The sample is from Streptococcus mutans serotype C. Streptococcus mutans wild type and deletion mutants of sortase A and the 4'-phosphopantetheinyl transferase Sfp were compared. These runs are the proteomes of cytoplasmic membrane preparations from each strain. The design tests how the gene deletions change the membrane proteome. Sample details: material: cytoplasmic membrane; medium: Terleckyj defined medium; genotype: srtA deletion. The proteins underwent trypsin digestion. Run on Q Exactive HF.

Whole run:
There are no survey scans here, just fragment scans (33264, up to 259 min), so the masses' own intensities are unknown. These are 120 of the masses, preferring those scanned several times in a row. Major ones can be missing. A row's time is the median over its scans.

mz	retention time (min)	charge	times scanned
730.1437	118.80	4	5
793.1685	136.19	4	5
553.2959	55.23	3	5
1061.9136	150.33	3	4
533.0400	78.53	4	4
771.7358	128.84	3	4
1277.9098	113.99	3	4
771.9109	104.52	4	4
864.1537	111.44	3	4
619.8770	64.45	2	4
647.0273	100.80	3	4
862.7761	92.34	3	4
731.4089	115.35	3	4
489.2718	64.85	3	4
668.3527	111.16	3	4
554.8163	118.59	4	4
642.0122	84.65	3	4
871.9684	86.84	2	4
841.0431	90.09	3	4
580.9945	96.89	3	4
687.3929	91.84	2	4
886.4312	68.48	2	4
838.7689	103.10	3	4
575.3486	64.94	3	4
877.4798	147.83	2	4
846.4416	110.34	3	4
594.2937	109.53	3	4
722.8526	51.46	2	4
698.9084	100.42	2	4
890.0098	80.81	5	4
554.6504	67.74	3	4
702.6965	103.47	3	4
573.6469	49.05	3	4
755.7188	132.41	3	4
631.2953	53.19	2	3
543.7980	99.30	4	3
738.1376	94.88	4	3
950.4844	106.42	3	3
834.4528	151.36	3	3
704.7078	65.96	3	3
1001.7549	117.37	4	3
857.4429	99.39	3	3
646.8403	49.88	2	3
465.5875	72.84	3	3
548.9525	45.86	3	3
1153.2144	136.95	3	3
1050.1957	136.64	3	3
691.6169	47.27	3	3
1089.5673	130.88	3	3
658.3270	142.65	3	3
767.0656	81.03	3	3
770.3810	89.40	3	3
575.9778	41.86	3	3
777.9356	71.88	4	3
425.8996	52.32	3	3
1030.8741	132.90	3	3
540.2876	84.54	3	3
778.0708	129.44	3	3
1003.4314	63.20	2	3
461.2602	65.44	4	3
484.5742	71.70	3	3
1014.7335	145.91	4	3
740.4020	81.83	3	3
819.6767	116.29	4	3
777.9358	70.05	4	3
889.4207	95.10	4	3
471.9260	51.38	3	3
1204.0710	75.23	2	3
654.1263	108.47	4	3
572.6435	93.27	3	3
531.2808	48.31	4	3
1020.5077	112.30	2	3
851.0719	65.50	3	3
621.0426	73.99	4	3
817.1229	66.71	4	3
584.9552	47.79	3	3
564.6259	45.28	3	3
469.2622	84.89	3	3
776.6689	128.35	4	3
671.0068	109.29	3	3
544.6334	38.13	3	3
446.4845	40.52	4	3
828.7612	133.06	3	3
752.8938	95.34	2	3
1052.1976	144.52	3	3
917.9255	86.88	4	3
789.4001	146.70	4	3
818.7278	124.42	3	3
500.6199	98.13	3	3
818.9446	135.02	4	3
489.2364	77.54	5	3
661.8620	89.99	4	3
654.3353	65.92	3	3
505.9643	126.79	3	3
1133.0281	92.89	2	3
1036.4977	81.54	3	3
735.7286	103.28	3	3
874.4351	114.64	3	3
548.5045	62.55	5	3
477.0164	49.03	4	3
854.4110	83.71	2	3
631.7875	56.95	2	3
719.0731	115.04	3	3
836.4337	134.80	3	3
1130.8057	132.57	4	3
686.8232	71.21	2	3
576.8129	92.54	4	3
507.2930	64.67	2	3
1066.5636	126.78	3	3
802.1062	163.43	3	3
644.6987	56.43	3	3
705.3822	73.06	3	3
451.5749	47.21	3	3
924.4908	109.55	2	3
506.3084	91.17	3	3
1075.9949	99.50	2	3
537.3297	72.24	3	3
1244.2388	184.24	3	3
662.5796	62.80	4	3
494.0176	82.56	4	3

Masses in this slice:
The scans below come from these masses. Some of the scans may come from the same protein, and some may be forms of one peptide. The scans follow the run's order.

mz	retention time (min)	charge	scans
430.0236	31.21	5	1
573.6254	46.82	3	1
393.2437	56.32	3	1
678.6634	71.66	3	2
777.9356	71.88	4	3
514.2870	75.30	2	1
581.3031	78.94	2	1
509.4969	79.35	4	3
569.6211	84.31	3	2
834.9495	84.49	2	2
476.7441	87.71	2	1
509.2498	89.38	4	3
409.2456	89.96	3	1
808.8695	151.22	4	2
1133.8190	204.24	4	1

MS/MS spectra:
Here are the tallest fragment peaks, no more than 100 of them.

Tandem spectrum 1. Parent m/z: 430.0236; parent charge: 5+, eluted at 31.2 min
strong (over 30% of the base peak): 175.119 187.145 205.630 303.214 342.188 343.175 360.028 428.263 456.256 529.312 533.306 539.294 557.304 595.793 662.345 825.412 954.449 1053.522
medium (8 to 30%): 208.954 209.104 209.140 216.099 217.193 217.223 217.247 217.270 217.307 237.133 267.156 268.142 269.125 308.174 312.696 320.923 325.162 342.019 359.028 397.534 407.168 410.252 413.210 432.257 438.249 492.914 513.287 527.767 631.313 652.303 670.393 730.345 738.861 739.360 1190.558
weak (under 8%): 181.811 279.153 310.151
Shortlist:
1) ERGITINTAHVEYETEKR: very strong, 99%
From: Elongation factor Tu (tuf, P72483)
Peak identities:
y1	175.12
internal AH	209.10
internal HV-CO	209.14
internal NT	216.10
internal HV	237.13
y4++	267.16
b2-H2O	268.14
b2-NH3	269.13
b5++	279.15
y2	303.21
internal AHV	308.17
internal TAH	310.15
b3-H2O	325.16
b3	343.18
y9+++	397.53
y6++	413.21
a4	428.26
y3	432.26
b4-H2O	438.25
b4	456.26
y12+++	492.91
a5	529.31
y4	533.31
b5-H2O	539.29
b5	557.30
y9++	595.79
y10++	631.31
y5	662.35
b6	670.39
y12-NH3++	730.35
y12++	738.86
y12++ isotope	739.36
y6	825.41
y7	954.45
y8	1053.52

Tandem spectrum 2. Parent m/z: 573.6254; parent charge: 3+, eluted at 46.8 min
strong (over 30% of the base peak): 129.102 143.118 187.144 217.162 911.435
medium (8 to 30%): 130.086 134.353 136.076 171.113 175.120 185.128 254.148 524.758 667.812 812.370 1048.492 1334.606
Shortlist:
1) GITINTAHVE(me)YETEK: very weak, 15%
2) GITINTAHVEYE(me)TEK: very weak, 15%
3) GITINTAHVEYETE(me)K: very weak, 15%
Too few site-determining ions to place the modification firmly.
From: Elongation factor Tu (tuf, P72483), if the peptide is right
Peak identities for the leading candidate:
y1-H2O	129.10
y1-NH3	130.09
immonium Y	136.08
a2	143.12
b2	171.11
b3-H2O	254.15
y8++	524.76
y11++	667.81
y6	812.37
y7	911.44
y8	1048.49
y11	1334.61

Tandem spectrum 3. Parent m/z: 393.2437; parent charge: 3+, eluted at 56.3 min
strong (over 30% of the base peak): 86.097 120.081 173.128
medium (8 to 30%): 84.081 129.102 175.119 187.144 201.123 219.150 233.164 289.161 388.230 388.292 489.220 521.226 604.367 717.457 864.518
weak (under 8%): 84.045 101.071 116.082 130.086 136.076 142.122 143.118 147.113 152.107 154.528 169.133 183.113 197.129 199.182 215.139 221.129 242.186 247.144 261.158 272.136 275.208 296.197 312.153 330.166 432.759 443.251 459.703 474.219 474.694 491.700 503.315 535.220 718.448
Shortlist:
1) ITVFLTDLKK: very strong, 99%
From: Winged helix-turn-helix transcriptional regulator (IGS65_003590, A0AAX1K4B8)
Peak identities:
immonium K-NH3	84.08
immonium L/I	86.10
immonium F	120.08
y1-H2O	129.10
y1-NH3	130.09
y1	147.11
internal TV-CO	173.13
internal TV-H2O	183.11
a2	187.14
b2-H2O	197.13
internal TV	201.12
b2	215.14
internal VF-CO	219.15
internal FL-CO	233.16
internal LK	242.19
internal VF	247.14
internal FL	261.16
y2	275.21
b3-H2O	296.20
internal LTD-H2O	312.15
internal LTD	330.17
y3	388.29
y7++	432.76
internal LTDL	443.25
y4	503.32
y5	604.37
y6	717.46
y7	864.52

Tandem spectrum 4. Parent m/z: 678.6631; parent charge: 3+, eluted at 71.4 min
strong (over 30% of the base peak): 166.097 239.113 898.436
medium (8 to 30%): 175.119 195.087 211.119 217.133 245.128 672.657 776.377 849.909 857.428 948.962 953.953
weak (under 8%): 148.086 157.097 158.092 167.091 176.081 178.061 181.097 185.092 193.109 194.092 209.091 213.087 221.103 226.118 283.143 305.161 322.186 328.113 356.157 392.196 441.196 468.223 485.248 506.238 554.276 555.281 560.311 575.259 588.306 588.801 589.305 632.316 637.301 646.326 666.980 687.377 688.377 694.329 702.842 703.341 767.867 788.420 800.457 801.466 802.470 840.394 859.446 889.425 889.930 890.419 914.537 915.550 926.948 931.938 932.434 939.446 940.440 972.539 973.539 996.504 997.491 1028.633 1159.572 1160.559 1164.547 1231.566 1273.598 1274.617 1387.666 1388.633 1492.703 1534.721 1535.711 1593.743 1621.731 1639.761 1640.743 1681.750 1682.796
Shortlist:
1) HTPFFNNYRPQFYFR: very strong, 99%
From: Elongation factor Tu (tuf, P72483)
Peak identities:
y1-NH3	158.09
y1	175.12
a2	211.12
internal PF-CO	217.13
b2-H2O	221.10
internal PQ	226.12
b2	239.11
internal PF	245.13
y2-NH3	305.16
y2	322.19
internal PFF	392.20
y3-NH3	468.22
y3	485.25
internal PFFN	506.24
y8++	588.80
y8++ isotope	589.31
y4	632.32
y9-NH3++	637.30
p-H2O+++	672.66
y10-NH3++	694.33
y10++	702.84
y10++ isotope	703.34
y11-NH3++	767.87
y11++	776.38
y12++	849.91
y6	857.43
y13-NH3++	889.93
y13++	898.44
y14-NH3++	940.44
y14++	948.96
y7-NH3	996.50
y8-NH3	1159.57
y9-NH3	1273.60
y11-NH3	1534.72
y11-NH3 isotope	1535.71
Apparently also in the isolation window: DPDLLIVSQPTR, 2+, precursor 677.37. Ions: b2 213.09, b3 328.11, b4 441.20, y5 588.31, y6 687.38, y7 800.46

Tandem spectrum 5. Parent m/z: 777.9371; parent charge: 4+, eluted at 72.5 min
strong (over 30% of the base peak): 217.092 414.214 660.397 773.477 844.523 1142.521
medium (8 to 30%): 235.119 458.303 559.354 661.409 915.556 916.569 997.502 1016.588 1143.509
Shortlist:
1) SKPHVNIGTIGHVDHGKTTLTAAITTVLAR: weak, 60%
From: Elongation factor Tu (tuf, P72483), if the peptide is right
Peak identities:
internal PH	235.12
y4	458.30
y5	559.35
y6	660.40
y7	773.48
y8	844.52
y9	915.56
y10	1016.59

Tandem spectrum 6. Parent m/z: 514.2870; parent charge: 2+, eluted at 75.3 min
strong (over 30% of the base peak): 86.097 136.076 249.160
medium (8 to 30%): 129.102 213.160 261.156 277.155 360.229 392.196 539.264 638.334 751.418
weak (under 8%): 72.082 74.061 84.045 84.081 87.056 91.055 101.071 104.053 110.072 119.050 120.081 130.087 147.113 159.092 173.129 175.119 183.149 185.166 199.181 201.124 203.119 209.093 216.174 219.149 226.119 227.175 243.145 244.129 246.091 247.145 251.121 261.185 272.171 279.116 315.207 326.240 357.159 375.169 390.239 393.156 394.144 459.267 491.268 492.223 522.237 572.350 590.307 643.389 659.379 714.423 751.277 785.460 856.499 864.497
Shortlist:
1) YLIVFMNK: very strong, 99%
From: Elongation factor Tu (tuf, P72483)
Peak identities:
immonium V	72.08
immonium K-NH3	84.08
immonium L/I	86.10
immonium N	87.06
immonium M	104.05
immonium F	120.08
y1-H2O	129.10
y1-NH3	130.09
immonium Y	136.08
y1	147.11
internal IV-CO	185.17
internal LI-CO	199.18
internal IV	213.16
internal VF-CO	219.15
internal LI	227.18
y2-H2O	243.15
y2-NH3	244.13
internal MN	246.09
internal VF	247.15
a2	249.16
internal FM-CO	251.12
y2	261.16
b2	277.16
internal FM	279.12
internal IVF	360.23
y3-NH3	375.17
b3	390.24
y3	392.20
internal IVFM	491.27
y4-NH3	522.24
y4	539.26
y5	638.33
y6	751.42
y7	864.50

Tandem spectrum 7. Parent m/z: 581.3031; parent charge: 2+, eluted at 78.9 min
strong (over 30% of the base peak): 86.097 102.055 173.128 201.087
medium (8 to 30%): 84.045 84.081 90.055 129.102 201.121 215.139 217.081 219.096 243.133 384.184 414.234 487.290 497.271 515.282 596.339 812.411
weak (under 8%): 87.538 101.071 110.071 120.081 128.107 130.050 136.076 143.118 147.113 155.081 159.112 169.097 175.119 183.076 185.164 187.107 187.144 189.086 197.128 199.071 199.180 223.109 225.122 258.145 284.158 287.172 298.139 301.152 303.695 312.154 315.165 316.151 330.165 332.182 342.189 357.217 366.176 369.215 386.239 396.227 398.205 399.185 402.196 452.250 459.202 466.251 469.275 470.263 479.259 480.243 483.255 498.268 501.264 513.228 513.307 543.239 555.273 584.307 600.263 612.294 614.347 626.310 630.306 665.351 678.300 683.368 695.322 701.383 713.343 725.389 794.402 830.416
Shortlist:
1) TVGSGIVSEIEA: very strong, 98%
From: Elongation factor Tu (tuf, P72483)
Peak identities:
immonium E-H2O	84.05
immonium L/I	86.10
y1	90.06
immonium E	102.06
internal VS-CO	159.11
internal VS-H2O	169.10
a2	173.13
internal VS	187.11
internal SE-CO	189.09
internal SE-H2O	199.07
y2-H2O	201.09
b2	201.12
internal EI-CO	215.14
internal SE	217.08
y2	219.10
internal EI-H2O	225.12
internal EI	243.13
b3	258.15
internal VSE-H2O	298.14
internal VGSG	301.15
internal SEI-H2O	312.15
internal GSGI	315.17
internal VSE	316.15
internal SEI	330.17
y3	332.18
b5-H2O	384.18
b5	402.20
a6	487.29
b6-H2O	497.27
b6	515.28
b7-H2O	596.34
b7	614.35
b8-H2O	683.37
b8	701.38
b9-H2O	812.41
b9	830.42

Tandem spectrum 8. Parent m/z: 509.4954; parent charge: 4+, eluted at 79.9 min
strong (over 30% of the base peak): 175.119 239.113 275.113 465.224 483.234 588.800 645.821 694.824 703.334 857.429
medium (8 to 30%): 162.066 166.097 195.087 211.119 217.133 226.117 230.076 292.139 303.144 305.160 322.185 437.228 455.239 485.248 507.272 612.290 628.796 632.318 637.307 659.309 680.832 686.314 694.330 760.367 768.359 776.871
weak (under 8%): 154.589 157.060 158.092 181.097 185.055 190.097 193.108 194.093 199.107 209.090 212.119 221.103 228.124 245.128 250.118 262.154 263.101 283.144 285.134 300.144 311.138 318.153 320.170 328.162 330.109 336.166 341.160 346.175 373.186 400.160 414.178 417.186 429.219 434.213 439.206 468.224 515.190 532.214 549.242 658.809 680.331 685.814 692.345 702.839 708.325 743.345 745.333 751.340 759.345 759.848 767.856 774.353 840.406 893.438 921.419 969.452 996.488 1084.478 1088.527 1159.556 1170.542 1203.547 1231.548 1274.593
Against scan 4, this peptide measures about 0.99 Da heavier. Recurring here: scan 4's b2, y1, y2, y3, y4, y6 and y8++. Moved by the same mass, divided by the ion's charge: scan 4's y10++ to 703.33, y11++ to 776.87.
Shortlist:
1) HTPFFN(deam)NYRPQFYFR: strong, 95%
From: Elongation factor Tu (tuf, P72483)
Peak identities:
y1-NH3	158.09
y1	175.12
internal TP-H2O	181.10
internal TP	199.11
a2	211.12
internal PF-CO	217.13
b2-H2O	221.10
internal PQ	226.12
internal N(deam)N	230.08
b2	239.11
internal PF	245.13
internal FN(deam)	263.10
internal FY-CO	283.14
y2-NH3	305.16
internal FY	311.14
b3-H2O	318.15
internal YR	320.17
y2	322.19
internal TPF-H2O	328.16
b3	336.17
internal TPF	346.18
internal PQF	373.19
y6++	429.22
internal NYR	434.21
a4	455.24
b4-H2O	465.22
y3-NH3	468.22
b4	483.23
y3	485.25
y7++	507.27
internal N(deam)NYR	549.24
y8++	588.80
b5-H2O	612.29
y4	632.32
y9-NH3++	637.31
y9++	645.82
y10-NH3++	694.82
y10++	703.33
y5-NH3	743.35
b6	745.33
y11-NH3++	768.36
y11++	776.87
y6-NH3	840.41
y6	857.43
y8-NH3	1159.56

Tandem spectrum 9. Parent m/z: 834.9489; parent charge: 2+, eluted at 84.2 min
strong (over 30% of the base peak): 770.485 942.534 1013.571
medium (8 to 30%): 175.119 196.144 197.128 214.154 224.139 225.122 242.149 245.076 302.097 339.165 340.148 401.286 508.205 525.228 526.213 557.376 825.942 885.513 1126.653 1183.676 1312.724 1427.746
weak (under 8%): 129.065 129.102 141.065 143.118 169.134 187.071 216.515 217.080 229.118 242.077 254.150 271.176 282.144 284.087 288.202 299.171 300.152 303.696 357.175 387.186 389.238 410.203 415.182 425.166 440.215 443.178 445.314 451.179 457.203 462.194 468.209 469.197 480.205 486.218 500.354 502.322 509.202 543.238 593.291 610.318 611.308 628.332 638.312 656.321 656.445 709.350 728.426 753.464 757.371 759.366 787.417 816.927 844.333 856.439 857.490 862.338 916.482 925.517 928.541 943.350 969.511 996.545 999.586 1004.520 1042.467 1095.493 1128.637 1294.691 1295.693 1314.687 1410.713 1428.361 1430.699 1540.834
Shortlist:
1) QLDEGIAGDNVGVLLR: very strong, 99%
From: Elongation factor Tu (tuf, P72483)
Peak identities:
internal AG	129.07
y1	175.12
internal EG	187.07
a2	214.15
internal DE-CO	217.08
b2-H2O	224.14
b2-NH3	225.12
internal LD	229.12
b2	242.15
internal DE	245.08
y2-NH3	271.18
internal EGI-H2O	282.14
internal DEG-H2O	284.09
y2	288.20
internal GIAG	299.17
internal EGI	300.15
internal DEG	302.10
b3-H2O	339.17
b3-NH3	340.15
b3	357.18
y3	401.29
internal LDEG	415.18
b4-H2O	468.21
b4	486.22
y4	500.35
b5-H2O	525.23
b5-NH3	526.21
b5	543.24
y5	557.38
a6	628.33
b6-H2O	638.31
b6	656.32
y6	656.45
b7-H2O	709.35
y7-NH3	753.46
y7	770.49
p-H2O++	825.94
y8	885.51
y9	942.53
y10-NH3	996.55
y10	1013.57
b11-NH3	1095.49
y11	1126.65
y12	1183.68
y13-NH3	1295.69
y13	1312.72
y14-NH3	1410.71
y14	1427.75
y15	1540.83

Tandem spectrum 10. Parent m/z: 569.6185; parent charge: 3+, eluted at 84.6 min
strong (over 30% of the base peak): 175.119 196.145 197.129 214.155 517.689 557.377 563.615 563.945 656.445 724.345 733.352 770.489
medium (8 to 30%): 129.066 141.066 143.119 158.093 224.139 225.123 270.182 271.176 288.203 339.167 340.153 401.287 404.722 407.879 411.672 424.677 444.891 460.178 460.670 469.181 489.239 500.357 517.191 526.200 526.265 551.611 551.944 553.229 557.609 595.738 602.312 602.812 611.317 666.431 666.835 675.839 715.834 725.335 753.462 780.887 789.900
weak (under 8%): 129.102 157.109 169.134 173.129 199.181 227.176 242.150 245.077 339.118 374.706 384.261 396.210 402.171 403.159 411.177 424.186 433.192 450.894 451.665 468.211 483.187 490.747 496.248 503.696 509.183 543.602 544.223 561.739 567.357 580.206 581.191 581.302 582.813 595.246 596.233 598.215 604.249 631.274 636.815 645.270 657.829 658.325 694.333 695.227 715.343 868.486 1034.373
Shortlist: no confident match

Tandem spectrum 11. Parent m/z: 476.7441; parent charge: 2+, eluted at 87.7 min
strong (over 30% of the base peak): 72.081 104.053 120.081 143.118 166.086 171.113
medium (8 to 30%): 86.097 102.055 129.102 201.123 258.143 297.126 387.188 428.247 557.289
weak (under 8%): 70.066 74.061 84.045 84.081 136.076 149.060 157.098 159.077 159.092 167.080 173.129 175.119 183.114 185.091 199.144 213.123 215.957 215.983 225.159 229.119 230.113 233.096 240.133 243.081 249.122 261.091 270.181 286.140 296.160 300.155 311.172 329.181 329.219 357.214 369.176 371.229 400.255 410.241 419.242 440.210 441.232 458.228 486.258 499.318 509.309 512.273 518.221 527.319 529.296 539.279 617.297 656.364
Shortlist:
1) AVVTGVEMF: very strong, 99%
From: Elongation factor Tu (tuf, P72483)
Peak identities:
immonium V	72.08
immonium T	74.06
immonium E-H2O	84.05
immonium E	102.06
immonium M	104.05
immonium F	120.08
internal GV-CO	129.10
a2	143.12
internal GV	157.10
internal TG	159.08
y1	166.09
b2	171.11
internal VT-CO	173.13
internal VT-H2O	183.11
internal VV	199.14
internal VT	201.12
internal VE	229.12
internal EM-CO	233.10
internal VTG-H2O	240.13
internal EM-H2O	243.08
internal VTG	258.14
internal EM	261.09
b3	270.18
internal GVE	286.14
y2	297.13
internal VVTG	357.21
b4	371.23
internal TGVE	387.19
a5	400.26
b5-H2O	410.24
b5	428.25
b6-H2O	509.31
b6	527.32
b7	656.36

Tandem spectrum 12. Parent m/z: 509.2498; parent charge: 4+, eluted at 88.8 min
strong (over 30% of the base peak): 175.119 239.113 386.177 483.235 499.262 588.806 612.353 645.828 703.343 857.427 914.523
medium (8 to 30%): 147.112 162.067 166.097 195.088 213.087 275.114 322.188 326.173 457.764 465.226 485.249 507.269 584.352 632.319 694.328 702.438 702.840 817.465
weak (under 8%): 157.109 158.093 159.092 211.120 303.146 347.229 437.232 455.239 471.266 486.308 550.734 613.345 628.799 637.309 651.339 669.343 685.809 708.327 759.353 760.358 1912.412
The same neutral mass as scan 4, in a different charge state, but 17 min later. Recurring here: that scan's b2, y1, y2, y3, y4, y6, y8++ and y10++.
Shortlist:
1) HTPFFNNYRPQFYFR: very strong, 99%
From: Elongation factor Tu (tuf, P72483)
Peak identities:
y1-H2O	157.11
y1-NH3	158.09
y1	175.12
a2	211.12
b2	239.11
y2	322.19
a4	455.24
b4-H2O	465.23
b4	483.24
y3	485.25
y7++	507.27
y8++	588.81
b10-H2O++	628.80
y4	632.32
y9-NH3++	637.31
y9++	645.83
y10-NH3++	694.33
y10++	702.84
y10++ isotope	703.34
y6	857.43

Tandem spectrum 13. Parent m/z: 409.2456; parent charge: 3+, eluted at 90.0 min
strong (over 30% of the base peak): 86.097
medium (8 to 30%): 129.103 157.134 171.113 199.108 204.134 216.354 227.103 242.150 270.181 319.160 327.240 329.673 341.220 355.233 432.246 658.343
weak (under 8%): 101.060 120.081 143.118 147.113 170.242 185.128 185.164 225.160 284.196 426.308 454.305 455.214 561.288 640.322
Shortlist:
1) QIVLTPLGQEK: strong, 90%
From: Winged helix-turn-helix transcriptional regulator (IGS65_003590, A0AAX1K4B8)
Peak identities:
immonium L/I	86.10
y1-H2O	129.10
y1	147.11
b2	242.15
b3	341.22
a4	426.31
b4	454.31

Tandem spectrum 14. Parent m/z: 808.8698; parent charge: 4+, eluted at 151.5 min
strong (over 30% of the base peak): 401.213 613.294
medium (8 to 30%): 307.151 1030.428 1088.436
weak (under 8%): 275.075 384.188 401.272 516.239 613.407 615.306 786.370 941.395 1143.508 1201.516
Shortlist:
1) ALEGDTAQEDIIM(ox)ELMHTVDDYIPDPER: very weak, 30%
2) ALEGDTAQEDIIMELM(ox)HTVDDYIPDPER: very weak, 30%
Too few site-determining ions to place the modification firmly.
From: Elongation factor Tu (tuf, P72483), if the peptide is right
Peak identities for the leading candidate:
y5++	307.15
y3-NH3	384.19
y3	401.21
y4	516.24
y5	613.29
b8	786.37
b10	1030.43
b11	1143.51
y10-NH3	1201.52

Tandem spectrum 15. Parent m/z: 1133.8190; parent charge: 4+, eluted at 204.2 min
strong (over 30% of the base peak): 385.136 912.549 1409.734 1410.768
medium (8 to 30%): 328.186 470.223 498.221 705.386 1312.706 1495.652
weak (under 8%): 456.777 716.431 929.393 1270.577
Shortlist:
1) VDLVDDEELLELVEMEIRDLLSEYDFPGDDIPVIQGSALK: weak, 60%
From: Elongation factor Tu (tuf, P72483), if the peptide is right
Peak identities:
b3	328.19
internal PGDD	385.14
y9++	456.78
internal PGDDI	498.22
y14++	705.39
y7	716.43
y9	912.55
y13	1312.71

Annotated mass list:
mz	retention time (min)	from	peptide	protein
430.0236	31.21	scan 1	ERGITINTAHVEYETEKR	tuf
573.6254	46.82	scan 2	GITINTAHVE(me)YETEK (only a guess)	tuf, if the peptide is right
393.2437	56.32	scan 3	ITVFLTDLKK	Winged helix-turn-helix transcriptional regulator (A0AAX1K4B8)
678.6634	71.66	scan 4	HTPFFNNYRPQFYFR	tuf
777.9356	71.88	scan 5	SKPHVNIGTIGHVDHGKTTLTAAITTVLAR (uncertain)	tuf, if the peptide is right
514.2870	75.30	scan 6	YLIVFMNK	tuf
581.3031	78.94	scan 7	TVGSGIVSEIEA	tuf
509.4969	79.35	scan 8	HTPFFN(deam)NYRPQFYFR	tuf
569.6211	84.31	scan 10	no label	-
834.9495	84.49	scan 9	QLDEGIAGDNVGVLLR	tuf
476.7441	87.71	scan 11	AVVTGVEMF	tuf
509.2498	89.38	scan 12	HTPFFNNYRPQFYFR	tuf
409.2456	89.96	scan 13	QIVLTPLGQEK	Winged helix-turn-helix transcriptional regulator (A0AAX1K4B8)
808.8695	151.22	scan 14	ALEGDTAQEDIIM(ox)ELMHTVDDYIPDPER (only a guess)	tuf, if the peptide is right
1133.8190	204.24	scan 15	VDLVDDEELLELVEMEIRDLLSEYDFPGDDIPVIQGSALK (uncertain)	tuf, if the peptide is right

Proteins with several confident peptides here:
- Scans 1, 4, 6, 7, 8, 9, 11 and 12: 6 peptides of Elongation factor Tu (tuf, P72483). These scans cover residues 61-78, 133-140, 258-266, 269-284, 324-338 and 387-398 of its 398 residues. Scans 2, 5, 14 and 15 may belong here too.
- Scans 3 and 13: 2 peptides of Winged helix-turn-helix transcriptional regulator (IGS65_003590, A0AAX1K4B8). These scans cover residues 92-102 and 106-115 of its 144 residues.